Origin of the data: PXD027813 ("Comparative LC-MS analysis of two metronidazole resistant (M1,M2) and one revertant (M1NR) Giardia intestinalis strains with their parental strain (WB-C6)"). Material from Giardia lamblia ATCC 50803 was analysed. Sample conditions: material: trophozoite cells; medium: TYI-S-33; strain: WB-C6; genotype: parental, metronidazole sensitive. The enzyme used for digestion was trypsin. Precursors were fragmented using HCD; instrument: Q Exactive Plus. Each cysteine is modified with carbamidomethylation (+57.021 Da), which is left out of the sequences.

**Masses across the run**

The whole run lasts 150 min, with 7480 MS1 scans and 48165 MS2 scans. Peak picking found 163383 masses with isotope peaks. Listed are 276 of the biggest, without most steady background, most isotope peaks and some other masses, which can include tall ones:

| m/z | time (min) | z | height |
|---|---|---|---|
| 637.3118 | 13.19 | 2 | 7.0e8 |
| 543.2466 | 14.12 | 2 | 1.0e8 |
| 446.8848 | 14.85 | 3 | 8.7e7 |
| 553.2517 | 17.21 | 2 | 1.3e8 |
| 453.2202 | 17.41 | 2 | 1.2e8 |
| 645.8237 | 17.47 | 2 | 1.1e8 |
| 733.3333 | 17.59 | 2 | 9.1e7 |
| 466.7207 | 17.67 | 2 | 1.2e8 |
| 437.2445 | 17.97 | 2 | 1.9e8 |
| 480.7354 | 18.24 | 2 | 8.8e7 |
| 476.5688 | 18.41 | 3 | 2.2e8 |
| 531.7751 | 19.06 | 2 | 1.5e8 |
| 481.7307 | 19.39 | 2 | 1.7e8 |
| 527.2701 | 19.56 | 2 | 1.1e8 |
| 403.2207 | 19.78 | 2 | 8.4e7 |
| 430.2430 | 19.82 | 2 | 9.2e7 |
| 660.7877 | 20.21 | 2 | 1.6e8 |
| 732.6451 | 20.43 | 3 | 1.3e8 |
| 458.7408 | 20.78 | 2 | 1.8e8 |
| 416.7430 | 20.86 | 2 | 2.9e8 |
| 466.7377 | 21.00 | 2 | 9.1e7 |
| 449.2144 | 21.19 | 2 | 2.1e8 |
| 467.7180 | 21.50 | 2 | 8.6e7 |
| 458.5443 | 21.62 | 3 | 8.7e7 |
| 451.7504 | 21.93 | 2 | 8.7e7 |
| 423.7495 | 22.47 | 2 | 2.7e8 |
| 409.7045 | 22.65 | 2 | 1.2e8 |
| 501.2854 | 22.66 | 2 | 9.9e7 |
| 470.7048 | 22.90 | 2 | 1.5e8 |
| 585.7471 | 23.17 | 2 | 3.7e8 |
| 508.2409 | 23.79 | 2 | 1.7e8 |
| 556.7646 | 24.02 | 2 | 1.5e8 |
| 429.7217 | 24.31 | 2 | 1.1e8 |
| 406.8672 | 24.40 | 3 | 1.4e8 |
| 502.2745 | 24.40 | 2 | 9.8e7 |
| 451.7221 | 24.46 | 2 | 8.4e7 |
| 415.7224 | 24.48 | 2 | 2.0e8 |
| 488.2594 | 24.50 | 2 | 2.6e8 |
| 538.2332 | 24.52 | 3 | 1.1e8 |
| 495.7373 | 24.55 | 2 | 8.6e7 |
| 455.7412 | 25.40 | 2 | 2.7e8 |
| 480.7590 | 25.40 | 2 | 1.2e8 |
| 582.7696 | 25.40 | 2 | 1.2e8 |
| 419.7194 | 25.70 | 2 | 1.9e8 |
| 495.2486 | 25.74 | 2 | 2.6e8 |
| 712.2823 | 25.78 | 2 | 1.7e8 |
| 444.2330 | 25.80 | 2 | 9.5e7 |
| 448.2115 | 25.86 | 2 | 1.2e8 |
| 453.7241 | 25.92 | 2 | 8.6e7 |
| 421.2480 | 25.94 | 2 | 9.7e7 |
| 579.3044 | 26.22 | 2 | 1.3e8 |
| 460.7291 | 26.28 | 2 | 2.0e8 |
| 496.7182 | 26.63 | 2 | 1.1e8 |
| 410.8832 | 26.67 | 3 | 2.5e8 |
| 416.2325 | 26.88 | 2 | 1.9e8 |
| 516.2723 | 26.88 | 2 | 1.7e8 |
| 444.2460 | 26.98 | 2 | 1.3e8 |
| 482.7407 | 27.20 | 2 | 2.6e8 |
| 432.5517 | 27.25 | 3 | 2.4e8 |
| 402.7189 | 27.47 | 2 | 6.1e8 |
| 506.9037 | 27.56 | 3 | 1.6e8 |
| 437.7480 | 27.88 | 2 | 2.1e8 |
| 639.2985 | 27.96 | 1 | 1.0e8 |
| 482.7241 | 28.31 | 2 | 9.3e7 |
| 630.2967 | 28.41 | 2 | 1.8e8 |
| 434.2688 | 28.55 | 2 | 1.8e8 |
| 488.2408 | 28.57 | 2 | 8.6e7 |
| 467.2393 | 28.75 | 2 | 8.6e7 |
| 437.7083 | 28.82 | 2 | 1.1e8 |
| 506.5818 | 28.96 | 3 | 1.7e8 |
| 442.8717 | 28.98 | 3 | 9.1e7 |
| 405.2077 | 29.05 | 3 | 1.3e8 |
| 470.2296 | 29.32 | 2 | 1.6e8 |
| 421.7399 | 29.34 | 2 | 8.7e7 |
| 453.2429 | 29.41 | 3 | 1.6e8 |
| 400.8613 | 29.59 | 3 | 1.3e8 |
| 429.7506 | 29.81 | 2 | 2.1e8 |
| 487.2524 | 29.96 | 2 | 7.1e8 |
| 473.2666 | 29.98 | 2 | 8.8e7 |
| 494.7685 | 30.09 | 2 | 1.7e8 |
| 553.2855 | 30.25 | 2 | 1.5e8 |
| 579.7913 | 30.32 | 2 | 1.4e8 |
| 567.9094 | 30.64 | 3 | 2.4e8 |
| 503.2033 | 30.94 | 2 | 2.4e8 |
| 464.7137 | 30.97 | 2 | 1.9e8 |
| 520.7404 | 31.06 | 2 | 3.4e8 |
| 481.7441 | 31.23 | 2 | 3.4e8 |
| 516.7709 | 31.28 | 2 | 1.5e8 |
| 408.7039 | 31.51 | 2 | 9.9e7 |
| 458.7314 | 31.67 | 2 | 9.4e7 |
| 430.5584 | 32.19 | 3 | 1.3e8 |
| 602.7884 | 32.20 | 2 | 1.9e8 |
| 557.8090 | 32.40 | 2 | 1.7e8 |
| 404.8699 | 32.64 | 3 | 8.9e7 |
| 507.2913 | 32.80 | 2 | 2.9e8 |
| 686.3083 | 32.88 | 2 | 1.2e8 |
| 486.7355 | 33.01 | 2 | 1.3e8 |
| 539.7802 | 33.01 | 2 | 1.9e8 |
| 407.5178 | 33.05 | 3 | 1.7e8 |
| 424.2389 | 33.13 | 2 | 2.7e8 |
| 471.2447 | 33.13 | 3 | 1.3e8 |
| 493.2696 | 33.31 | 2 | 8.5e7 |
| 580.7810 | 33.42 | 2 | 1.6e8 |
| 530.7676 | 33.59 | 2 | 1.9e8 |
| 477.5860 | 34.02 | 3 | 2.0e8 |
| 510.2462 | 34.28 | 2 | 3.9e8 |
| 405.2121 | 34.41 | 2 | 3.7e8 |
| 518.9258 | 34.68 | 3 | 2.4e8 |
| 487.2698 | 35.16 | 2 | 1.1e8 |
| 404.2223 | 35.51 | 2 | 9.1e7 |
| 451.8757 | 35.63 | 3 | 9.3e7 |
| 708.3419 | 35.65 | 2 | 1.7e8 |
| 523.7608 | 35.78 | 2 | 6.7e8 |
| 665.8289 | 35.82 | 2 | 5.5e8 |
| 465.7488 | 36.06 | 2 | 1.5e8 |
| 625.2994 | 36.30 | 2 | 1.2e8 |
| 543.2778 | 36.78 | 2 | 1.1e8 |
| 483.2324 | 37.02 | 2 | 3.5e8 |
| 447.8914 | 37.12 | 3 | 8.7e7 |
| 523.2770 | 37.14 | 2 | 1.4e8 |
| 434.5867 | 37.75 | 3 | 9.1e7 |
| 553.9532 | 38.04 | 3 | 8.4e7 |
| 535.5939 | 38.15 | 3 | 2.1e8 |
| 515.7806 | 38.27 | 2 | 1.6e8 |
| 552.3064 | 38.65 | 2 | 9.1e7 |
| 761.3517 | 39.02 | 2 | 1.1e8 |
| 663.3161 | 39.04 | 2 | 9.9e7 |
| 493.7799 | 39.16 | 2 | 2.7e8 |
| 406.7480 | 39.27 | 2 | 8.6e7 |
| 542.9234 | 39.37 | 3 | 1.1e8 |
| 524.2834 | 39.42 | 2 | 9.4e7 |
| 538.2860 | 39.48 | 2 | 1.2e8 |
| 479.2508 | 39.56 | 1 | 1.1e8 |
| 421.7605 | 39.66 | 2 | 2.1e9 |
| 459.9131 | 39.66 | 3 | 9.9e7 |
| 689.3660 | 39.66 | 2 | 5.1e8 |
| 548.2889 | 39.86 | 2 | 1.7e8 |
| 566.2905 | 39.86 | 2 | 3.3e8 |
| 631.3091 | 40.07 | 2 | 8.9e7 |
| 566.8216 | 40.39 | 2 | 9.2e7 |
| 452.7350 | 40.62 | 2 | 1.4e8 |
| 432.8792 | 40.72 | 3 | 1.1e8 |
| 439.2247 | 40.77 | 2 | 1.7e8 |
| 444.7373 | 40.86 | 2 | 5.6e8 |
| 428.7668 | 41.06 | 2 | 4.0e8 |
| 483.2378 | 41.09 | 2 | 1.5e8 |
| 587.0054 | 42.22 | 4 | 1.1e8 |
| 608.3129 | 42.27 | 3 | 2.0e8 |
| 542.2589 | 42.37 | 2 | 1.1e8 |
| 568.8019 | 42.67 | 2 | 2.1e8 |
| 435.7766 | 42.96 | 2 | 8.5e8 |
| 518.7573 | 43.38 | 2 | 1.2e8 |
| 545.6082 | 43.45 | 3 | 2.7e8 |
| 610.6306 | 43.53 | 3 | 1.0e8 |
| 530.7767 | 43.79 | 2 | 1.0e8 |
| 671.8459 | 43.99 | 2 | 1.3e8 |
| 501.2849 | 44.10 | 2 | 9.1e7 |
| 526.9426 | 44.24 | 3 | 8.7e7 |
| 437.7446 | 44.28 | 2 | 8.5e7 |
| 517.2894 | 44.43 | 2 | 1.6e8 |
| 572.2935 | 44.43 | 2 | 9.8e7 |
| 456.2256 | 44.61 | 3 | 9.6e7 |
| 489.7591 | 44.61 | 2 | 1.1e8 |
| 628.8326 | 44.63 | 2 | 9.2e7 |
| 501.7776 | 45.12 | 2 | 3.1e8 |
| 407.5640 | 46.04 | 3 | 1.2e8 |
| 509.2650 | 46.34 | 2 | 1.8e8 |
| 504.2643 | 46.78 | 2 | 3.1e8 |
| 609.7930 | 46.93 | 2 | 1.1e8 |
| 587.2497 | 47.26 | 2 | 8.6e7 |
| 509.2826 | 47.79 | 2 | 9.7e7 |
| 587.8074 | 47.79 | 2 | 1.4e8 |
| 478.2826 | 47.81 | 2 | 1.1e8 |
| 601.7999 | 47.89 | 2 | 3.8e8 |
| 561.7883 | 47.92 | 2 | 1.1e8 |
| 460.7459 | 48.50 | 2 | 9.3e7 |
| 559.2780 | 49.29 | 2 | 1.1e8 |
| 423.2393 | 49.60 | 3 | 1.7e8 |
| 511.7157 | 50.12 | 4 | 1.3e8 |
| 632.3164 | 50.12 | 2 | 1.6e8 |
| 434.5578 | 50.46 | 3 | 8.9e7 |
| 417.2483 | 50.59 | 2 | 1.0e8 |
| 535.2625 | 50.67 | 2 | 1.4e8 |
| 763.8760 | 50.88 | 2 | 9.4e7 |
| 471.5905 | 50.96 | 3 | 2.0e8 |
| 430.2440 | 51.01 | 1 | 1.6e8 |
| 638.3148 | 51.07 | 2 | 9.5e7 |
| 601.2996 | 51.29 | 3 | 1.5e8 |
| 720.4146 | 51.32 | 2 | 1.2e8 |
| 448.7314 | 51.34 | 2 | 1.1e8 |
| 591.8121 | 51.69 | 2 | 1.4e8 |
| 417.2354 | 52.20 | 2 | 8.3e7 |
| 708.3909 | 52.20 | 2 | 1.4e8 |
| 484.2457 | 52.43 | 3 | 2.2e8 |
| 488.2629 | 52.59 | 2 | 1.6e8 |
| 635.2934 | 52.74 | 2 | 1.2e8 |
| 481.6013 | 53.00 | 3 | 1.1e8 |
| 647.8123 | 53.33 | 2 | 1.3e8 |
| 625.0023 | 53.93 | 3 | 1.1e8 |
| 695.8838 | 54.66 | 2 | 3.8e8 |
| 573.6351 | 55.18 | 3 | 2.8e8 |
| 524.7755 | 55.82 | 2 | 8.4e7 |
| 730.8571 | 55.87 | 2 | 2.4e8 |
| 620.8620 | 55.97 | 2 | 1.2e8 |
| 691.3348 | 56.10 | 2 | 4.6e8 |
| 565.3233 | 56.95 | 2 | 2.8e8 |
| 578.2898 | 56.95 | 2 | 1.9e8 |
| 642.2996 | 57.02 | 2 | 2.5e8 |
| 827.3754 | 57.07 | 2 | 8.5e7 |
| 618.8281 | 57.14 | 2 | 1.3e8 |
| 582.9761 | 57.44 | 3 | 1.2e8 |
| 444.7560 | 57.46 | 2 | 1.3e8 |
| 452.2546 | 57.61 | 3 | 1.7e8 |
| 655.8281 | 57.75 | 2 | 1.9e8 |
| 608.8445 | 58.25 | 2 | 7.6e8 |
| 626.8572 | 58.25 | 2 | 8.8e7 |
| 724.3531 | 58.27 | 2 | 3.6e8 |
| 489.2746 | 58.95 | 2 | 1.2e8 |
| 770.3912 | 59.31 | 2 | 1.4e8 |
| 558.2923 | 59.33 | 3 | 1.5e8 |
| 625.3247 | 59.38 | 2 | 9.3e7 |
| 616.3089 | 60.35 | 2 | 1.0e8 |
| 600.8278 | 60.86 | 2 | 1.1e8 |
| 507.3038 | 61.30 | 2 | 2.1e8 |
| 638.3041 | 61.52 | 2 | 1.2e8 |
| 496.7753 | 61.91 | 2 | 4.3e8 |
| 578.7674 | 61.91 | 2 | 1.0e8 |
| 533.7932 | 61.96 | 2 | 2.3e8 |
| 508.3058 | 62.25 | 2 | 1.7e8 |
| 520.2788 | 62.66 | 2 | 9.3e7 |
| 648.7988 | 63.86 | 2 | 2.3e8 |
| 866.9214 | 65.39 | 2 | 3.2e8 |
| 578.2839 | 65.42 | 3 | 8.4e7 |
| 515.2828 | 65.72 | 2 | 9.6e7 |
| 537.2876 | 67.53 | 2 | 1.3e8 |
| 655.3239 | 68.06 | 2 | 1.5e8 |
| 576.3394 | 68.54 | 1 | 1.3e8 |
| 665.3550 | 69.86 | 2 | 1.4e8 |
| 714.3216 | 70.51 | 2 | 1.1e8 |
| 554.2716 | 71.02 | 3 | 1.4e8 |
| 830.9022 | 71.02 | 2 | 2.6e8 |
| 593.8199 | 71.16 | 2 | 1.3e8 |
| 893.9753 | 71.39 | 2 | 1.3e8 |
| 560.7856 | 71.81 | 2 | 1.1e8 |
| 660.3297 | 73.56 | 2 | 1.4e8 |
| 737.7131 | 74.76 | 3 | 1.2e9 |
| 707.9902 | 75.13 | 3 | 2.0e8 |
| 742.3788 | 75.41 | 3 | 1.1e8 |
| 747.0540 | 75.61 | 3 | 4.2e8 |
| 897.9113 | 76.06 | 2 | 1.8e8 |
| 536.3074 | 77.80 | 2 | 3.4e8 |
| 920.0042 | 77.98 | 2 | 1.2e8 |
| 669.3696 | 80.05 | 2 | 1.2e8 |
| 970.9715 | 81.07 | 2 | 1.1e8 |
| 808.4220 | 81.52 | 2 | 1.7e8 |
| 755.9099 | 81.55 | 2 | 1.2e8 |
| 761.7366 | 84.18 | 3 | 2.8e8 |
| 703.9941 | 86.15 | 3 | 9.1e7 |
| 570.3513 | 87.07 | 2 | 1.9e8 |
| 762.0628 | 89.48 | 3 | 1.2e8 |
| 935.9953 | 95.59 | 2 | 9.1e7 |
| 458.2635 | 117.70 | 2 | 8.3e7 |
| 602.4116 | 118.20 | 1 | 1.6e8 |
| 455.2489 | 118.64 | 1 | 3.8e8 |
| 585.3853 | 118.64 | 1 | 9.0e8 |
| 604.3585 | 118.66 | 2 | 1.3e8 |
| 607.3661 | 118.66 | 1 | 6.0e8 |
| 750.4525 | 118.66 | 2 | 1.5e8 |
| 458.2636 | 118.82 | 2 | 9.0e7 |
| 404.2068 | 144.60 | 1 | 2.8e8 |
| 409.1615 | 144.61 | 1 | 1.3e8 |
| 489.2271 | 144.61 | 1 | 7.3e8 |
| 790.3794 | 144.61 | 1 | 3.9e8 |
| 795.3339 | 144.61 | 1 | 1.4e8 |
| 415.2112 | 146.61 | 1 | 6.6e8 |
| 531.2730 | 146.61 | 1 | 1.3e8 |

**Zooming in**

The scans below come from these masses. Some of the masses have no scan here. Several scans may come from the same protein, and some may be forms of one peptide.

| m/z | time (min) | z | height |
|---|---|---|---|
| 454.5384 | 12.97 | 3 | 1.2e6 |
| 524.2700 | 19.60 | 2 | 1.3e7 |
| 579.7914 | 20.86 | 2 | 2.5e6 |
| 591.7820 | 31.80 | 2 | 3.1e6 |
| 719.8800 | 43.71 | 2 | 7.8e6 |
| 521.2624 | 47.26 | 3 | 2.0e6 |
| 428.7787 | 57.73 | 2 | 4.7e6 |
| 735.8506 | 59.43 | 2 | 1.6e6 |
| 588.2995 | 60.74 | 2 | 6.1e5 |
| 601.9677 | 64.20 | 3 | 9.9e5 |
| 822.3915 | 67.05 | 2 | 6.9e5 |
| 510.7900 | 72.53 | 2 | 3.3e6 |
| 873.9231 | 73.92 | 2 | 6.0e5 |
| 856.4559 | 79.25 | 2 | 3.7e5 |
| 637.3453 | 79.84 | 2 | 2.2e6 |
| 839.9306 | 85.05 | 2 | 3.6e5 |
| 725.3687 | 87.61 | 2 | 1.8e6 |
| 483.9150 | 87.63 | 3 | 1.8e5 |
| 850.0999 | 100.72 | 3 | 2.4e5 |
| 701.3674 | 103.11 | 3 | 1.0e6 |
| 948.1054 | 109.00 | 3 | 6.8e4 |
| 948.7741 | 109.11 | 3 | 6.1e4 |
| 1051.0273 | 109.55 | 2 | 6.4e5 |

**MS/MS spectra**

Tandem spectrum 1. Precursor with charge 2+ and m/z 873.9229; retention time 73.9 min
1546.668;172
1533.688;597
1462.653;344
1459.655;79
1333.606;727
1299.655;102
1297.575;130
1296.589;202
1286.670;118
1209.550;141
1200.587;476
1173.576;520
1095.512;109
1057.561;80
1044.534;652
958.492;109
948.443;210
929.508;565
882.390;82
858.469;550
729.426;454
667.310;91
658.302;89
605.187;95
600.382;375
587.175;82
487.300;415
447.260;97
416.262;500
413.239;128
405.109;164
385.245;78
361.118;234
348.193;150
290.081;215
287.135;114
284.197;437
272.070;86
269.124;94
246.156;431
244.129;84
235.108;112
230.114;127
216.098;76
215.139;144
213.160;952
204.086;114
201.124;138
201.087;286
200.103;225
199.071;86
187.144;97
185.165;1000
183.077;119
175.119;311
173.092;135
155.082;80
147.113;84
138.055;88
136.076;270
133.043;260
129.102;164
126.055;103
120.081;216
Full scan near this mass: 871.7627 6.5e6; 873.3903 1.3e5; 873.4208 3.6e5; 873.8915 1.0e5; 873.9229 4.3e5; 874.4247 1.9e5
Best match: LVAECEDAEELAGIAR at M+1
Confidence: very high
Competing matches: none in contention
Annotation:
ion	m/z
y1	175.12
y2	246.16
y4	416.26
y5	487.30
y6	600.38
y7	729.43
y8	858.47
y9	929.51
y10	1044.53
y11	1173.58
y12	1333.61
y12 2+	667.31
y13	1462.65
y14	1533.69
b2	213.16
b3	284.20
b4	413.24
y12-H2O 2+	658.30
a2	185.17
a4	385.25
AE-CO internal	173.09
AE-H2O internal	183.08
AE internal	201.09
EC-H2O internal	272.07
EC internal	290.08
AEC internal	361.12
CED internal	405.11
immonium C(cam)	133.04

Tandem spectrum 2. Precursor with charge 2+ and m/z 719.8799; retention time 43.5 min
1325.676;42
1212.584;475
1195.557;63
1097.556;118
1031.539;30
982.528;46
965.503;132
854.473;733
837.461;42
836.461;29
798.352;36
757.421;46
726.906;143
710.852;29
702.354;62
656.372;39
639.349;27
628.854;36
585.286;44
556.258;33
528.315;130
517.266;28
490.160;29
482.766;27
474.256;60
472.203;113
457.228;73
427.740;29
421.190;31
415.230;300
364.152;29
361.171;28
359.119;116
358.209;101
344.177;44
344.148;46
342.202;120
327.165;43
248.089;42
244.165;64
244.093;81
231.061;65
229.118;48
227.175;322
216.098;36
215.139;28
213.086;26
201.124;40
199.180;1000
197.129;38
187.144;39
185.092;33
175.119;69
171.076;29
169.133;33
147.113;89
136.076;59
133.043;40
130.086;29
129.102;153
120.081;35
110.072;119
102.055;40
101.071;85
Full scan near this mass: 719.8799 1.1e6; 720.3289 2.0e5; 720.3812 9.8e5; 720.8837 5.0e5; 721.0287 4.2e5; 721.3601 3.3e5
Best match: IIDDQPTQLGPNK
Confidence: very high
Competing matches: none in contention
Annotation:
ion	m/z
y1	147.11
y3	358.21
y4	415.23
y5	528.32
y6	656.37
y7	757.42
y8	854.47
y8 2+	427.74
y9	982.53
y10	1097.56
y11	1212.58
y12	1325.68
b2	227.18
b3	342.20
b4	457.23
b5	585.29
y1-H2O	129.10
y1-NH3	130.09
y6-NH3	639.35
y8-H2O	836.46
y9-NH3	965.50
y9-H2O 2+	482.77
y11-NH3	1195.56
a2	199.18
ID-CO internal	201.12
DQ-CO internal	216.10
ID internal	229.12
DD internal	231.06
DQ internal	244.09
QPT internal	327.17
IDD internal	344.15
DDQ internal	359.12
IDDQ internal	472.20
immonium Q	101.07

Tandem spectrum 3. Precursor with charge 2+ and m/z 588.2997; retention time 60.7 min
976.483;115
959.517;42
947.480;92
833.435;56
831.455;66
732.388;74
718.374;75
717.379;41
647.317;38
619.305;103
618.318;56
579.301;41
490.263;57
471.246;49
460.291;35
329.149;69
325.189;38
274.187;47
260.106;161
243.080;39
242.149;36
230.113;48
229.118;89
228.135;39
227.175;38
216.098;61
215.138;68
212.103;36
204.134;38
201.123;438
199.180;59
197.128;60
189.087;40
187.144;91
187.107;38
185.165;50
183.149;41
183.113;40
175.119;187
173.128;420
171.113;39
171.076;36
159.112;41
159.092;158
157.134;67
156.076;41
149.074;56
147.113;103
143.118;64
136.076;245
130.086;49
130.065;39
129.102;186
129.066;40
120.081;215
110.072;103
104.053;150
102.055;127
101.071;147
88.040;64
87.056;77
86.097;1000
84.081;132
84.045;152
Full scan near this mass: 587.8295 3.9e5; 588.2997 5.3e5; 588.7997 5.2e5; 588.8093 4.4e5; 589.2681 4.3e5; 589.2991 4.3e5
Best match: DINTLESEVR
Confidence: very high
Competing matches: none in contention
Annotation:
ion	m/z
y1	175.12
y2	274.19
y4	490.26
y5	619.31
y6	732.39
y7	833.44
y8	947.48
b2	229.12
a1	88.04
a2	201.12
immonium E-H2O	84.05
immonium L/I	86.10
immonium N	87.06
immonium E	102.06

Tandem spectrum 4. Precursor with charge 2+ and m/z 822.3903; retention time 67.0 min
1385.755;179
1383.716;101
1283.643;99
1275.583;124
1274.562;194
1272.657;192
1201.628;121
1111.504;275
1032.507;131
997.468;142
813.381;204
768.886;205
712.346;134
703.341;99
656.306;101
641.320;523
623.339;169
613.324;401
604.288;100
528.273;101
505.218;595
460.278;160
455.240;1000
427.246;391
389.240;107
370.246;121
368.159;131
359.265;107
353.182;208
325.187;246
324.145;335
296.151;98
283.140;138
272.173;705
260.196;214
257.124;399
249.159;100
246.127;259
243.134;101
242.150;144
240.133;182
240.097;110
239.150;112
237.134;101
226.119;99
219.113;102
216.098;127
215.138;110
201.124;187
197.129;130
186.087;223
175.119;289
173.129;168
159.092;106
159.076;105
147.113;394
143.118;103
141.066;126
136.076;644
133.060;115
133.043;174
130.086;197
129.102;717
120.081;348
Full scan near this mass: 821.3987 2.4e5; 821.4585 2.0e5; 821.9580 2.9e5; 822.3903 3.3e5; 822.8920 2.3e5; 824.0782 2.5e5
Best match: QGALYNCDVYALEK
Confidence: high
Competing matches: none in contention
Annotation:
ion	m/z
y1	147.11
y3	389.24
y4	460.28
y5	623.34
y8	997.47
y9	1111.50
y10	1274.56
b2	186.09
b3	257.12
y1-H2O	129.10
y1-NH3	130.09
b3-NH3	240.10
b4-NH3	353.18
parent-H2O 2+	813.38
GAL internal	242.15
immonium C(cam)	133.04
immonium Y	136.08

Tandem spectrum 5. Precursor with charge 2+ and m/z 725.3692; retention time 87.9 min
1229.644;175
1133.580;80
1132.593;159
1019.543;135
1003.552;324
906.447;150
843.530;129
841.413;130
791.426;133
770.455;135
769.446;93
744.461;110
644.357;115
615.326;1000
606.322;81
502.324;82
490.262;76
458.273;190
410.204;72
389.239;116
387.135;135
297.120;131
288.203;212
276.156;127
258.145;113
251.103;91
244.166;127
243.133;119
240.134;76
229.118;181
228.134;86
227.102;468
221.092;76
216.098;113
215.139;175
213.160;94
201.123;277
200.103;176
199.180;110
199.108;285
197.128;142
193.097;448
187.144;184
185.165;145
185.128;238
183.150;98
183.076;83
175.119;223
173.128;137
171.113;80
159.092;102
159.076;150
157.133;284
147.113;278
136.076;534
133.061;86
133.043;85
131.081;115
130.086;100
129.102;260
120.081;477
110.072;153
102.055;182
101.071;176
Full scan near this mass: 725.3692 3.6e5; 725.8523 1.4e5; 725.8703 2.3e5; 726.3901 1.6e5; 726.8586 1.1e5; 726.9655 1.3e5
Best match: GYPECVELLLEK
Confidence: very high
Competing matches: none in contention
Annotation:
ion	m/z
y1	147.11
y2	276.16
y3	389.24
y4	502.32
y8	1003.55
y9	1132.59
y10	1229.64
y10 2+	615.33
b2	221.09
y1-H2O	129.10
y1-NH3	130.09
y2-H2O	258.15
y10-H2O 2+	606.32
a2	193.10
PEC internal	387.14
immonium E	102.06
immonium C(cam)	133.04
immonium Y	136.08

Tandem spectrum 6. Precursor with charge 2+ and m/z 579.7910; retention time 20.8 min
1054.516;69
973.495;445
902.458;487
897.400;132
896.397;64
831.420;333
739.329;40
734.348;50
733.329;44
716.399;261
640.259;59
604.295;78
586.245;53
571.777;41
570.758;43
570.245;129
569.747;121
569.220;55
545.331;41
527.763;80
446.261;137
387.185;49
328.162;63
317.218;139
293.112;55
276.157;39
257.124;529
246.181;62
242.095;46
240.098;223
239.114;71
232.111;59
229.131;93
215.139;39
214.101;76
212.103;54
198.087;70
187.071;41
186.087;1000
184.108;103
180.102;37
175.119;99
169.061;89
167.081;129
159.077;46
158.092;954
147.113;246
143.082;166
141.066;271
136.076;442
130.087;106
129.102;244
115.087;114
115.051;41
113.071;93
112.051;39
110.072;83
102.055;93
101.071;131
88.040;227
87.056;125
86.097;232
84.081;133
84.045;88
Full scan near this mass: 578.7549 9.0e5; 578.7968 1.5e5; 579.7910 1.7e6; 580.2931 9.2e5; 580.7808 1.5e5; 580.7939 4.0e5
Best match: NAAADGNVEAVK
Confidence: very high
Competing matches: none in contention
Annotation:
ion	m/z
y1	147.11
y2	246.18
y3	317.22
y4	446.26
y5	545.33
y7	716.40
y8	831.42
y9	902.46
y10	973.50
b2	186.09
b3	257.12
b4	328.16
y1-H2O	129.10
y1-NH3	130.09
b2-NH3	169.06
b3-H2O	239.11
b3-NH3	240.10
a1	87.06
a2	158.09
a3	229.13
AA-CO internal	115.09
AA internal	143.08
AD-CO internal	159.08
AD internal	187.07
immonium E-H2O	84.05
immonium K-NH3	84.08
immonium D	88.04
immonium E	102.06

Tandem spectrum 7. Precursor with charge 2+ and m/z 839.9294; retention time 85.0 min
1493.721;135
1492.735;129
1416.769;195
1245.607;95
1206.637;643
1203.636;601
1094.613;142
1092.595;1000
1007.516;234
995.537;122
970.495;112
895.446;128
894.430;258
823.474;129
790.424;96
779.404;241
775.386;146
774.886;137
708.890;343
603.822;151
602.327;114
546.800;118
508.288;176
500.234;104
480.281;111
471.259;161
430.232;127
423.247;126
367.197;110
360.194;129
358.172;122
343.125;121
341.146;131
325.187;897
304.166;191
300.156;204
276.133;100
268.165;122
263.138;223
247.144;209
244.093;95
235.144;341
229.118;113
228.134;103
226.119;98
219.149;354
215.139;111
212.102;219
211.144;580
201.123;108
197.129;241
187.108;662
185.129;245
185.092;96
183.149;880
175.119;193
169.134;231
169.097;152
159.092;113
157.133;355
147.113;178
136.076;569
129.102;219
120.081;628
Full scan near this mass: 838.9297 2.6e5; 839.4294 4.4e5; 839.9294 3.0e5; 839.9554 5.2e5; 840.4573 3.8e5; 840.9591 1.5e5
Best match: AIDSSPVLDGVDFSVR at M+2
Confidence: very high
Competing matches: none in contention
Annotation:
ion	m/z
y1	175.12
y4	508.29
y7	779.40
y8	894.43
y9	1007.52
y11	1203.64
y11 2+	602.33
y14	1492.74
b2	185.13
b3	300.16
a2	157.13
immonium F	120.08

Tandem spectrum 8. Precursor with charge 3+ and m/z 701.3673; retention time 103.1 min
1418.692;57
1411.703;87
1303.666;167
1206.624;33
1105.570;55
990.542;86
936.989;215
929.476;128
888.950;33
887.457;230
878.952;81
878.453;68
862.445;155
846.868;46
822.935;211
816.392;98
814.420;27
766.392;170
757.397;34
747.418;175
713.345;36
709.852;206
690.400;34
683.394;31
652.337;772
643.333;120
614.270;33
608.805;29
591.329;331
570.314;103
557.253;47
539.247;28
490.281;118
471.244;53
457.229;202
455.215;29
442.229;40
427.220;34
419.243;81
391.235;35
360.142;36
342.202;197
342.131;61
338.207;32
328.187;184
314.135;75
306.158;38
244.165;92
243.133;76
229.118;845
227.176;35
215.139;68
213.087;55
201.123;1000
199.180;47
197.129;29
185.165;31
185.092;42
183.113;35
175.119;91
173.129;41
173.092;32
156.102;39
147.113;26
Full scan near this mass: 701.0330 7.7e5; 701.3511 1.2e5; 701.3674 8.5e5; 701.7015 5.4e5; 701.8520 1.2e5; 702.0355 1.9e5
Best match: DIVELLDPTDKDGVTALMR at M+1
Confidence: high
Competing matches: none in contention
Annotation:
ion	m/z
y1	175.12
y2	306.16
y3	419.24
y4	490.28
y5	591.33
y6	690.40
y7	747.42
y8	862.45
y9	990.54
y10	1105.57
y11	1206.62
y12	1303.67
y12 2+	652.34
y13	1418.69
y13 2+	709.85
y14 2+	766.39
y15 2+	822.94
y16 2+	887.46
y17 2+	936.99
b2	229.12
b3	328.19
b4	457.23
b5	570.31
b6	683.39
b13	1411.70
y12-H2O 2+	643.33
y15-NH3 2+	814.42
y16-H2O 2+	878.45
a2	201.12
TA internal	173.09
DP-CO internal	185.09
LL-CO internal	199.18
DP internal	213.09
EL-CO internal	215.14
LL internal	227.18
EL internal	243.13
DPT internal	314.14
IVE internal	342.20
LDPT internal	427.22
PTDK internal	442.23
ELLD internal	471.24
PTDKD internal	557.25
y16-H2O 2+ isotope	878.95

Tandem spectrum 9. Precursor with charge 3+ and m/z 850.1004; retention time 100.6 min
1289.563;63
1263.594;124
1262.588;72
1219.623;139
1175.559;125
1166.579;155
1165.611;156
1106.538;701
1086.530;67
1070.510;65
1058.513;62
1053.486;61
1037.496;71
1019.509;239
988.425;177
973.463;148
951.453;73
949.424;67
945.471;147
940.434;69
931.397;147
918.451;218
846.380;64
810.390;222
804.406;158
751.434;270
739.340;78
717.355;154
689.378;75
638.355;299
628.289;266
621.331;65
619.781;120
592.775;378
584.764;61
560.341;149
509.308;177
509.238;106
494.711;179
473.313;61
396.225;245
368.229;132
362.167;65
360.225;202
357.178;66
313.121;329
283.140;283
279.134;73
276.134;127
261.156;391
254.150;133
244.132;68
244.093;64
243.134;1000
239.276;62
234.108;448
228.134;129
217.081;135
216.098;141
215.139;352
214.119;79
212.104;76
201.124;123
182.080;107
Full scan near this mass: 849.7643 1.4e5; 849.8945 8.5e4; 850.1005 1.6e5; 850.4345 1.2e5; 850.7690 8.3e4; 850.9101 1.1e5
Best match: IEIPANIIEGDYLSTNDESLVNK at M+1
Confidence: very high
Competing matches: none in contention
Annotation:
ion	m/z
y2	261.16
y3	360.23
y4	473.31
y5	560.34
y6	689.38
y7	804.41
y8	918.45
y9	1019.51
y10	1106.54
y11	1219.62
b2	243.13
b6	638.36
b7	751.43
b11	1165.61
y2-NH3	244.13
b6-NH3	621.33
a2	215.14
LS internal	201.12
VN internal	214.12
TN internal	216.10
ES internal	217.08
NI internal	228.13
PAN internal	283.14
IPAN internal	396.23
PANII internal	509.31

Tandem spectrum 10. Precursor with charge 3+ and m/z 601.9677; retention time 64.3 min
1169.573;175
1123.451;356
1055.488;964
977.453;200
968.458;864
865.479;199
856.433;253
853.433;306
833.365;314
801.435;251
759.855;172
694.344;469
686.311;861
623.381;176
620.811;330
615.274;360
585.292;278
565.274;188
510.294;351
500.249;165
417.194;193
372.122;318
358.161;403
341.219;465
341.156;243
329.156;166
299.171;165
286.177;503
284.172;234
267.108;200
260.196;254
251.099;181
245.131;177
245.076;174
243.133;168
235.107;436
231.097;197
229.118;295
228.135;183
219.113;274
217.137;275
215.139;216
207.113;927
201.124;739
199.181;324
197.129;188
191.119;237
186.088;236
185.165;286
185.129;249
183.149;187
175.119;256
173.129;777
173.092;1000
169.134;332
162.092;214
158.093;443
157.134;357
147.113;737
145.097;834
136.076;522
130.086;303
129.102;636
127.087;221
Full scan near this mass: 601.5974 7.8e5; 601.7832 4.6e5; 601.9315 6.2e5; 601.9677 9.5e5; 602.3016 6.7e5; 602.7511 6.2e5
Best match: TALMFAAQNGHLECIK
Confidence: very high
Competing matches: none in contention
Annotation:
ion	m/z
y1	147.11
y2	260.20
y7	856.43
y10	1169.57
y10 2+	585.29
y11 2+	620.81
y12 2+	694.34
y13 2+	759.86
b2	173.09
b3	286.18
y1-H2O	129.10
y1-NH3	130.09
a2	145.10

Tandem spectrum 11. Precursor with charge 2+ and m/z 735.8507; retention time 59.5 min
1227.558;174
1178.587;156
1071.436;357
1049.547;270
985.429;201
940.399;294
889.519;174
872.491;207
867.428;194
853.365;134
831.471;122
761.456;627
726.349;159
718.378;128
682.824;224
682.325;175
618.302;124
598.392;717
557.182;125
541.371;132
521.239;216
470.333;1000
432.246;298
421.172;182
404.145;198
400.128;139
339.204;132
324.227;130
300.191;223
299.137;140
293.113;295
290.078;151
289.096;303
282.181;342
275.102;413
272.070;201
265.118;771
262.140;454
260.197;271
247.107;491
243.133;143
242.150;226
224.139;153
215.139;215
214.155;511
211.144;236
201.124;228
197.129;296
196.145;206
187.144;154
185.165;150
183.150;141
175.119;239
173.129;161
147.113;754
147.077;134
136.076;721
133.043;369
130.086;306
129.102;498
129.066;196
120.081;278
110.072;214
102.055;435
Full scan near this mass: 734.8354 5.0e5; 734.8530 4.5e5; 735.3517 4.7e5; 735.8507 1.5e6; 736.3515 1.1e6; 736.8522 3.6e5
Best match: EYECQYGAPLIK
Confidence: very high
Competing matches: none in contention
Annotation:
ion	m/z
y1	147.11
y2	260.20
y4	470.33
y5	541.37
y6	598.39
y7	761.46
y8	889.52
y9	1049.55
y10	1178.59
b2	293.11
y1-H2O	129.10
y1-NH3	130.09
y8-NH3	872.49
b2-H2O	275.10
b3-H2O	404.15
a1	102.06
a2	265.12
GA internal	129.07
PL-CO internal	183.15
PL internal	211.14
EC-H2O internal	272.07
APL internal	282.18
CQ internal	289.10
EC internal	290.08
PLI internal	324.23
GAPL internal	339.20
immonium C(cam)	133.04
immonium Y	136.08

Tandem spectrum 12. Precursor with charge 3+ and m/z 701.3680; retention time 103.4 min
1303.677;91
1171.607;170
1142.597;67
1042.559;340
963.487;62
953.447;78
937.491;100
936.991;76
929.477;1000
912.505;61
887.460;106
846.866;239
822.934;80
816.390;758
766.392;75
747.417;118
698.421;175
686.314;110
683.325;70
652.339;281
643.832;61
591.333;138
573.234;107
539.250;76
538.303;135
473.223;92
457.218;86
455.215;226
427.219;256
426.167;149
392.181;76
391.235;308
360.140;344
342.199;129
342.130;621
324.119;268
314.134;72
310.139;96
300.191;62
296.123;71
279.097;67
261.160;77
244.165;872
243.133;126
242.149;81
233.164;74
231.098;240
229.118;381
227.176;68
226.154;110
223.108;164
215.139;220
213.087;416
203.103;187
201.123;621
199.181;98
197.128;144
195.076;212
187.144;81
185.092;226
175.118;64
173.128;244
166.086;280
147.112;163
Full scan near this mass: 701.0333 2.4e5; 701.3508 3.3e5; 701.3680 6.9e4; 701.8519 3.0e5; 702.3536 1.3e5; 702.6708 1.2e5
Best match: DIVELLDPTDKDGVTALMR at M+1
Confidence: high
Competing matches: none in contention
Annotation:
ion	m/z
y1	175.12
y5	591.33
y7	747.42
y12	1303.68
y12 2+	652.34
y14 2+	766.39
y15 2+	822.93
y16 2+	887.46
y17 2+	936.99
b2	229.12
y12-NH3 2+	643.83
a2	201.12
a3	300.19
y17 2+ isotope	937.49

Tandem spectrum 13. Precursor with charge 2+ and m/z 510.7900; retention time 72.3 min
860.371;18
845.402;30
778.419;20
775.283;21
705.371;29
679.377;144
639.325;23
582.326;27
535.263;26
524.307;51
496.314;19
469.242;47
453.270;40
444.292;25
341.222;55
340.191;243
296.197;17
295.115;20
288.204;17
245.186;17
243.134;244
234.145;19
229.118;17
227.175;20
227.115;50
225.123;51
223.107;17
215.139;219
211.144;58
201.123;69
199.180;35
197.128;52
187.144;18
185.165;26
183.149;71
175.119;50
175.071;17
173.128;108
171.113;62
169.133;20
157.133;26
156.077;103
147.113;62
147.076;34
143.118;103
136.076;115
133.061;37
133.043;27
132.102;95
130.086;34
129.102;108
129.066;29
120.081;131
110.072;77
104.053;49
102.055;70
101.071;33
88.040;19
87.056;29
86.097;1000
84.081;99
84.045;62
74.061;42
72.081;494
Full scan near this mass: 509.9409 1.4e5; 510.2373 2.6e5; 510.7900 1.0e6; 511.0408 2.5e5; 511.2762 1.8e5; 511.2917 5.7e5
Best match: ELVPLELAH
Confidence: very high
Competing matches: none in contention
Annotation:
ion	m/z
y1	156.08
y2	227.12
y3	340.19
y4	469.24
y5	582.33
y6	679.38
b2	243.13
b2-H2O	225.12
a1	102.06
a2	215.14
VP-CO internal	169.13
PL-CO internal	183.15
VP internal	197.13
PL internal	211.14
PLEL internal	453.27
PLELA internal	524.31
immonium V	72.08
immonium E-H2O	84.05
immonium L/I	86.10
immonium H	110.07

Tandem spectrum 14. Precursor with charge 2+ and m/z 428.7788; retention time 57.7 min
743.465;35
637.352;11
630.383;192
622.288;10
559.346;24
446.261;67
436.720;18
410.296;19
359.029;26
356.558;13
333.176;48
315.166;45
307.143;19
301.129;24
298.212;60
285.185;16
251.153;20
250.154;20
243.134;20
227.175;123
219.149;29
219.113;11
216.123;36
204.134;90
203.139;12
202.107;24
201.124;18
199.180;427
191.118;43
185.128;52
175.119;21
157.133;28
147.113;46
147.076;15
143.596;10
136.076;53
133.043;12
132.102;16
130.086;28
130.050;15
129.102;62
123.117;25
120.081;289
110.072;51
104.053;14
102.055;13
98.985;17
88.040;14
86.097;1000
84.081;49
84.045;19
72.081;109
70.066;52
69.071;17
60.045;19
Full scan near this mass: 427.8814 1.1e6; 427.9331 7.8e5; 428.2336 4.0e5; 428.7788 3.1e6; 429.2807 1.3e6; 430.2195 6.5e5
Best match: IIAILEGK
Confidence: very high
Competing matches: none in contention
Annotation:
ion	m/z
y1	147.11
y2	204.13
y3	333.18
y4	446.26
y5	559.35
y6	630.38
y7	743.47
b2	227.18
b3	298.21
y1-H2O	129.10
y1-NH3	130.09
y3-H2O	315.17
a2	199.18
IA-CO internal	157.13
IA internal	185.13
LE internal	243.13
immonium E-H2O	84.05
immonium K-NH3	84.08
immonium L/I	86.10
immonium E	102.06

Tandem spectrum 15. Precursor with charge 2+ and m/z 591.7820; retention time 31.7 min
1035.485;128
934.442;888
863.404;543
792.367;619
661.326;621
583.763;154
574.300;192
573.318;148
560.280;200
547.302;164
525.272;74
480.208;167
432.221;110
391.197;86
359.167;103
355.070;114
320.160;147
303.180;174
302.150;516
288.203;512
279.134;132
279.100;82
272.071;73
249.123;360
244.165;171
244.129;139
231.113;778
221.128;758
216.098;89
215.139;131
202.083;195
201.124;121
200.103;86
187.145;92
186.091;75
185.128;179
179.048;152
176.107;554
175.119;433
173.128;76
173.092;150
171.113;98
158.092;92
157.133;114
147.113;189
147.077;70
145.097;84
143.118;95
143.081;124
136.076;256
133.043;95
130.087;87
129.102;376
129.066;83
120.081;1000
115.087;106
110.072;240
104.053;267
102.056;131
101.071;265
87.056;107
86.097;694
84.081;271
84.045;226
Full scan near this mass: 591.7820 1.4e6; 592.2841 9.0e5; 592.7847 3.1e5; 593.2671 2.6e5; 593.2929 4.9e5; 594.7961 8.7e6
Best match: FTAAMTQEQR
Confidence: very high
Competing matches: none in contention
Annotation:
ion	m/z
y1	175.12
y2	303.18
y3	432.22
y4	560.28
y5	661.33
y6	792.37
y7	863.40
y8	934.44
y9	1035.49
b2	249.12
b3	320.16
b4	391.20
y1-NH3	158.09
b2-H2O	231.11
b3-H2O	302.15
a2	221.13
AA-CO internal	115.09
AA internal	143.08
TA-CO internal	145.10
TA internal	173.09
TAA internal	244.13
immonium E-H2O	84.05
immonium Q	101.07
immonium E	102.06
immonium M	104.05
immonium F	120.08

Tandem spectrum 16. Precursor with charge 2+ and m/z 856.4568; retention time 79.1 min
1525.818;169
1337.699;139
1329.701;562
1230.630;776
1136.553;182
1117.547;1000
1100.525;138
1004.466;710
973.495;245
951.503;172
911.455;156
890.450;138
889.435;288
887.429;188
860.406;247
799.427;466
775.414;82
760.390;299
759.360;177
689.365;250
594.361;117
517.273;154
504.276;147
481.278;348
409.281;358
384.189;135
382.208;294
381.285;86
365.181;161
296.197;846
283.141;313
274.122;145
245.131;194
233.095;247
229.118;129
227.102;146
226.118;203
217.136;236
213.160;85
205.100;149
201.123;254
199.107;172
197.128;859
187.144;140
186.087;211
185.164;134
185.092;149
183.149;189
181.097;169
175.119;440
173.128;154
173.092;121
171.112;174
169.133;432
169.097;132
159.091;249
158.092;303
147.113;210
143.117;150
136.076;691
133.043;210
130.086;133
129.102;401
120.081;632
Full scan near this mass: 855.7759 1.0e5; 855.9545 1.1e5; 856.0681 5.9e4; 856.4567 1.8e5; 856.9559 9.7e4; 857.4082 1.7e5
Best match: NAPVVILDEATAQVDR at M+1
Confidence: very high
Competing matches: none in contention
Annotation:
ion	m/z
y1	175.12
y4	517.27
y6	689.37
y7	760.39
y8	889.44
y9	1004.47
y10	1117.55
y11	1230.63
y12	1329.70
y14	1525.82
b2	186.09
b3	283.14
b4	382.21
b5	481.28
b6	594.36
y10-NH3	1100.53
b4-NH3	365.18
a2	158.09
PVV internal	296.20
PVVI internal	409.28

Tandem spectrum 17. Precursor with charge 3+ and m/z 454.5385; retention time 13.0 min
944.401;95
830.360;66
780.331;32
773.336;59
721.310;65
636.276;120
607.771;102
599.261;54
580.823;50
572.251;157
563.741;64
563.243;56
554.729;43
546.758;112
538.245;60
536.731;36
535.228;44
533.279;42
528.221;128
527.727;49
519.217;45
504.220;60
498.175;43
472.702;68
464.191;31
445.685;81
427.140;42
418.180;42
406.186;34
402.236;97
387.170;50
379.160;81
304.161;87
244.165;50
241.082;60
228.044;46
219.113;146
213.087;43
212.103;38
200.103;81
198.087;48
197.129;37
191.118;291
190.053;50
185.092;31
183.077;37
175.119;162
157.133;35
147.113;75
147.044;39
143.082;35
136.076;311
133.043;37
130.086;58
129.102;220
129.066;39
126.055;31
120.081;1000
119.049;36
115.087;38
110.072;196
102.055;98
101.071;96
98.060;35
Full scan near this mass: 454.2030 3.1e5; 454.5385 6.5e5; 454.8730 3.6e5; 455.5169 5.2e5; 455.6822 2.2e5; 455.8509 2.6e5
Best match: FAAQNGHTECAR
Confidence: very high
Competing matches: none in contention
Annotation:
ion	m/z
y1	175.12
y3	406.19
y4	535.23
y5	636.28
y6	773.34
y6 2+	387.17
y7	830.36
y8	944.40
y8 2+	472.70
y9 2+	536.73
y10 2+	572.25
y11 2+	607.77
b2	219.11
y8-NH3 2+	464.19
y9-H2O 2+	527.73
y9-NH3 2+	528.22
y10-H2O 2+	563.24
y10-NH3 2+	563.74
y11-NH3 2+	599.26
a2	191.12
AA-CO internal	115.09
AA internal	143.08
AQ internal	200.10
immonium Q	101.07
immonium E	102.06
immonium H	110.07
immonium F	120.08
immonium C(cam)	133.04

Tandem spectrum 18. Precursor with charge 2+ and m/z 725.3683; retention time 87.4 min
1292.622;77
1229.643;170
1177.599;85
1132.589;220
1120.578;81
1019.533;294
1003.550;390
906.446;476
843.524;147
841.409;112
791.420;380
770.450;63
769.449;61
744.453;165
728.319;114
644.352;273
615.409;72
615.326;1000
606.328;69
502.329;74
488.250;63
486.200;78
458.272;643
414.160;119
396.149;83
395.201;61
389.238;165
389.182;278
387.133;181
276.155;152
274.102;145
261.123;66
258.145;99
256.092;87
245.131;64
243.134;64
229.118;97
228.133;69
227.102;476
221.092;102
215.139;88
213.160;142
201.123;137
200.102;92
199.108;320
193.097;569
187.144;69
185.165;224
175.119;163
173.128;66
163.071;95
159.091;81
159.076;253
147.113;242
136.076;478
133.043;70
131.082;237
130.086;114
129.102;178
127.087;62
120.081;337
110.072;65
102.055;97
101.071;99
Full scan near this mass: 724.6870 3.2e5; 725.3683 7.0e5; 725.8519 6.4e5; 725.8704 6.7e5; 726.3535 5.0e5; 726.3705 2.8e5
Same precursor as scan 5. The peaks in common include that scan's y1, y2, y3, y4, y8, y9, y10 and y10 2+.
Best match: GYPECVELLLEK
Confidence: very high
Competing matches: none in contention
Annotation:
ion	m/z
y1	147.11
y2	276.16
y3	389.24
y4	502.33
y5	615.41
y6	744.45
y7	843.52
y8	1003.55
y9	1132.59
y10	1229.64
y10 2+	615.33
b2	221.09
y1-H2O	129.10
y1-NH3	130.09
y2-H2O	258.15
a2	193.10
PEC internal	387.13
PECV internal	486.20
immonium E	102.06
immonium C(cam)	133.04
immonium Y	136.08
Likely interfering peptide: SADGTLDFWPSVR (2+), giving b2 159.08, y1 175.12, b3 274.10, y4 458.27, y5 644.35, y6 791.42, y7 906.45, y8 1019.53, y9 1120.58, y10 1177.60, y11 1292.62

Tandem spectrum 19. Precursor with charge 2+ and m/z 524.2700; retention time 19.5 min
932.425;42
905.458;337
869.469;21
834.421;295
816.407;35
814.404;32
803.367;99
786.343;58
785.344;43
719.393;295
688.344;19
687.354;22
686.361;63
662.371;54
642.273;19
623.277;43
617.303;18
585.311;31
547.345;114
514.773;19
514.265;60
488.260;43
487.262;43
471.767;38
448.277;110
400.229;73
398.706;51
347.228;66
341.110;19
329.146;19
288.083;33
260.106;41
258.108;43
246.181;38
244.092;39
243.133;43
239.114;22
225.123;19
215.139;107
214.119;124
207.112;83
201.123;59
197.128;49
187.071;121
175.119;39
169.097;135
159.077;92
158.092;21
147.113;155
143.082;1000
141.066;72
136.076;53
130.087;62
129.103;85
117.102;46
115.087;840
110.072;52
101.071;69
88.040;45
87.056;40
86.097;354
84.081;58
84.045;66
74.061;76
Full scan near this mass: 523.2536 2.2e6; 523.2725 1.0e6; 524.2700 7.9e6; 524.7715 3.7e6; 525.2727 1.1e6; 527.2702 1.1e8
Best match: AAADGDVTTVK
Confidence: very high
Competing matches: none in contention
Annotation:
ion	m/z
y1	147.11
y2	246.18
y3	347.23
y4	448.28
y5	547.35
y6	662.37
y7	719.39
y8	834.42
y9	905.46
b2	143.08
b3	214.12
b4	329.15
y1-H2O	129.10
y1-NH3	130.09
y8-H2O	816.41
a2	115.09
AD-CO internal	159.08
AD internal	187.07
VT internal	201.12
ADG internal	244.09
AAD internal	258.11
DGD internal	288.08
immonium T	74.06
immonium K-NH3	84.08
immonium D	88.04

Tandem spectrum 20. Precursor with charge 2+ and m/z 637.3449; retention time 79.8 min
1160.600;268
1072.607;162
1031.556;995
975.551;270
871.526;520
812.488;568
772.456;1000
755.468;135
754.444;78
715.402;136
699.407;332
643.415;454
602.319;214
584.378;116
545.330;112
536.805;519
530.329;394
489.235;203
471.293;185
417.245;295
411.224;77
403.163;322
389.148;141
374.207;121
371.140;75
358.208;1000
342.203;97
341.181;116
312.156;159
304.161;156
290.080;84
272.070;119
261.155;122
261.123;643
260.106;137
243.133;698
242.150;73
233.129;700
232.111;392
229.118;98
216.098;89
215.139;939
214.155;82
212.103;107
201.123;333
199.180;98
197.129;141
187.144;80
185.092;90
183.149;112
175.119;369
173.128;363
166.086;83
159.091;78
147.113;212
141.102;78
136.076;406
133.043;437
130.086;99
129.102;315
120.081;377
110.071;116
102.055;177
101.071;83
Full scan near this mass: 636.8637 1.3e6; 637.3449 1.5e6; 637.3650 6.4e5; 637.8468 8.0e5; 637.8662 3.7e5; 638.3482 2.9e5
Best match: IECVELLLER
Confidence: very high
Competing matches: none in contention
Annotation:
ion	m/z
y1	175.12
y2	304.16
y3	417.25
y4	530.33
y5	643.42
y6	772.46
y7	871.53
y8	1031.56
y9	1160.60
b2	243.13
b3	403.16
y6-H2O	754.44
a2	215.14
VEL internal	342.20
ECV-H2O internal	371.14
ECV internal	389.15
immonium E	102.06
immonium C(cam)	133.04

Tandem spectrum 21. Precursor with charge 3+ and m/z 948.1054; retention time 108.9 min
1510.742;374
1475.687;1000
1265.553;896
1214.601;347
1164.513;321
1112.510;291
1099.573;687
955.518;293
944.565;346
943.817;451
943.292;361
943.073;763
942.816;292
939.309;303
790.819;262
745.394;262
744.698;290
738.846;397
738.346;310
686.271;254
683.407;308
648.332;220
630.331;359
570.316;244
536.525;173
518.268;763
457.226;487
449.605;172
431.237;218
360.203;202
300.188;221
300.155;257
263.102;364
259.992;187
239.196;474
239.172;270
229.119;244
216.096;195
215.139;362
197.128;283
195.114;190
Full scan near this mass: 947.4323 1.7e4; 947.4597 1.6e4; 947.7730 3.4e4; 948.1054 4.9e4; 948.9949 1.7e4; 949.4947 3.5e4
Best match: DFFESQLEGLEAPITSCGDNLSAGQR at M+1
Confidence: high
Competing matches: none in contention
Annotation:
ion	m/z
y3	360.20
y4	431.24
y5	518.27
y7	745.39
y11	1164.51
y12	1265.55
y14	1475.69
y14 2+	738.35
b2	263.10
SAG internal	216.10
LEG internal	300.16
y14 2+ isotope	738.85

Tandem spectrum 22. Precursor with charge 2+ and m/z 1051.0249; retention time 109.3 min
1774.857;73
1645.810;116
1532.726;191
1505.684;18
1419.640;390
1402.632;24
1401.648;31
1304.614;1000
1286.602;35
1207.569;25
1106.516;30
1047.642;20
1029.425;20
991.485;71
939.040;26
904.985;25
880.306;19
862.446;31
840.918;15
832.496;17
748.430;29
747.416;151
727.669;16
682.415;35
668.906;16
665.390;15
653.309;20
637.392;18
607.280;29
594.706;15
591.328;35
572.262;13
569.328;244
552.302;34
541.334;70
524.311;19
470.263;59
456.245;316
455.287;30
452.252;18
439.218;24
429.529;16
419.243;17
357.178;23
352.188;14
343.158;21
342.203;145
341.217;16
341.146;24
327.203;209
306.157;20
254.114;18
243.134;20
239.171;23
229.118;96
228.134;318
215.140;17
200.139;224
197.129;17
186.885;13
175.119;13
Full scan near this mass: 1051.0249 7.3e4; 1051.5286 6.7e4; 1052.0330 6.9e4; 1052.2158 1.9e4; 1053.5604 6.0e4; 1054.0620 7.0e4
Best match: NIVELLDPTDEDGVTALMR
Confidence: moderate
Competing matches: NIVEILDPTDEDGVTALMR [very low]
Mass alone cannot separate the I and L versions.
Annotation for the leading candidate:
ion	m/z
y1	175.12
y2	306.16
y3	419.24
y5	591.33
y7	747.42
y8	862.45
y9	991.49
y10	1106.52
y11	1207.57
y12	1304.61
y13	1419.64
y14	1532.73
y15	1645.81
y16	1774.86
b2	228.13
b3	327.20
b4	456.25
b5	569.33
b6	682.42
y12-H2O	1286.60
y13-NH3	1402.63
b4-NH3	439.22
b5-NH3	552.30
b6-NH3	665.39
a2	200.14
a5	541.33
EL-CO internal	215.14
VE internal	229.12
EL internal	243.13
IVE internal	342.20
IVEL internal	455.29

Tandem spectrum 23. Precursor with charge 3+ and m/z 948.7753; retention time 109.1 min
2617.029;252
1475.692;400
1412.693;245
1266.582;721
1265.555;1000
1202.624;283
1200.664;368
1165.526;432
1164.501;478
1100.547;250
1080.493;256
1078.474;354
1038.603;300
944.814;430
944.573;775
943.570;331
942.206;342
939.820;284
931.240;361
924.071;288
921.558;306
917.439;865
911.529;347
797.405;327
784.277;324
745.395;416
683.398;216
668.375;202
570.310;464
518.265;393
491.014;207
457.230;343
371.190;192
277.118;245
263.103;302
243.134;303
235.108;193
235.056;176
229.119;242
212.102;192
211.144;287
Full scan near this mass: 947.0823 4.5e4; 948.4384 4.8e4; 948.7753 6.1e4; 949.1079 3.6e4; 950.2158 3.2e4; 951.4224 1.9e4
Best match: DFFESQLEGLEAPITSCGDNLSAGQR at M+3
Confidence: high
Competing matches: none in contention
Annotation:
ion	m/z
y5	518.27
y7	745.40
y9	917.44
y11	1164.50
y12	1265.56
y14	1475.69
b2	263.10
a2	235.11
QLE internal	371.19

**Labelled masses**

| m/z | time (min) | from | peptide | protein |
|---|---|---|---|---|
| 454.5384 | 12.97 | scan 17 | FAAQNGHTECAR | Ankyrin repeat protein 1 (A8BSS7) |
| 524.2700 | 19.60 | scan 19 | AAADGDVTTVK | Ankyrin repeat protein 1 (A8BSS7) |
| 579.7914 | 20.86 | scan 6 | NAAADGNVEAVK | Ankyrin repeat protein 1 (A8BSS7) |
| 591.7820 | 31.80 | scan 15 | FTAAMTQEQR | Alpha-18 giardin (E2RU06) |
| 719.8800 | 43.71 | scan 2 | IIDDQPTQLGPNK | Ankyrin repeat protein 1 (A8BSS7) |
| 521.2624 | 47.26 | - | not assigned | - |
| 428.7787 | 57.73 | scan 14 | IIAILEGK | Ankyrin repeat protein 1 (A8BSS7) |
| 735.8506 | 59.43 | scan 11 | EYECQYGAPLIK | Alpha-18 giardin (E2RU06) |
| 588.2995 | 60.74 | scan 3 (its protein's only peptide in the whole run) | DINTLESEVR | non-specific serine/threonine protein kinase (A8BAJ4) (rests on one peptide) |
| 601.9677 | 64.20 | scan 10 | TALMFAAQNGHLECIK | Ankyrin repeat protein 1 (A8BSS7) |
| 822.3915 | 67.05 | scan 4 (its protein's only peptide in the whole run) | QGALYNCDVYALEK | Multidrug resistance-associated protein 1 (A8B3T0) (rests on one peptide) |
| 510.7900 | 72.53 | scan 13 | ELVPLELAH | Alpha-18 giardin (E2RU06) |
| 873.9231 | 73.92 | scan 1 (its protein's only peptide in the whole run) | LVAECEDAEELAGIAR at M+1 | Multidrug resistance-associated protein 1 (A8B3T0) (rests on one peptide) |
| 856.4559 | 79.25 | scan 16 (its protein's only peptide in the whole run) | NAPVVILDEATAQVDR at M+1 | Multidrug resistance-associated protein 1 (A8B3T0) (rests on one peptide) |
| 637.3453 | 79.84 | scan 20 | IECVELLLER | Ankyrin repeat protein 1 (A8BSS7) |
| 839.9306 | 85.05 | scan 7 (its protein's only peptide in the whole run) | AIDSSPVLDGVDFSVR at M+2 | Multidrug resistance-associated protein 1 (A8B3T0) (rests on one peptide) |
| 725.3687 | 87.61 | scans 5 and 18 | GYPECVELLLEK | Ankyrin repeat protein 1 (A8BSS7) |
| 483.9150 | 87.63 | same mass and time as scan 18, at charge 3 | GYPECVELLLEK | Ankyrin repeat protein 1 (A8BSS7) |
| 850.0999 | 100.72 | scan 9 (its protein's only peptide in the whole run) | IEIPANIIEGDYLSTNDESLVNK at M+1 | Multidrug resistance-associated protein 1 (A8B3T0) (rests on one peptide) |
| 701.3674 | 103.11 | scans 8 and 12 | DIVELLDPTDKDGVTALMR at M+1 | Ankyrin repeat protein 1 (A8BSS7) |
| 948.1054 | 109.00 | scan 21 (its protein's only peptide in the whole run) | DFFESQLEGLEAPITSCGDNLSAGQR at M+1 | Multidrug resistance-associated protein 1 (A8B3T0) (rests on one peptide) |
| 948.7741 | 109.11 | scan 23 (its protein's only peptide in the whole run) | DFFESQLEGLEAPITSCGDNLSAGQR at M+3 | Multidrug resistance-associated protein 1 (A8B3T0) (rests on one peptide) |
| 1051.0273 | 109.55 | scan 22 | NIVELLDPTDEDGVTALMR (I or L uncertain) | Ankyrin repeat protein 1 (A8BSS7) |

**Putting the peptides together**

- Scans 1, 4, 7, 9, 16, 21 and 23: 6 peptides of Multidrug resistance-associated protein 1 (GL50803_0028379, A8B3T0). These scans cover residues 52-65, 583-605, 633-648, 1369-1394, 1406-1421 and 1484-1499 of its 1503 residues.
- Scans 2, 5, 6, 8, 10, 12, 14, 17, 18, 19, 20 and 22: 10 peptides of Ankyrin repeat protein 1 (GL50803_0021505, A8BSS7). These scans cover residues 44-56, 101-116, 315-326, 353-371, 598-608, 635-653, 699-710, 763-772, 818-829 and 858-865 of its 871 residues.
- Scans 11, 13 and 15: 3 peptides of Alpha-18 giardin (GL50803_0010038, E2RU06). These scans cover residues 22-31, 84-92 and 186-197 of its 286 residues.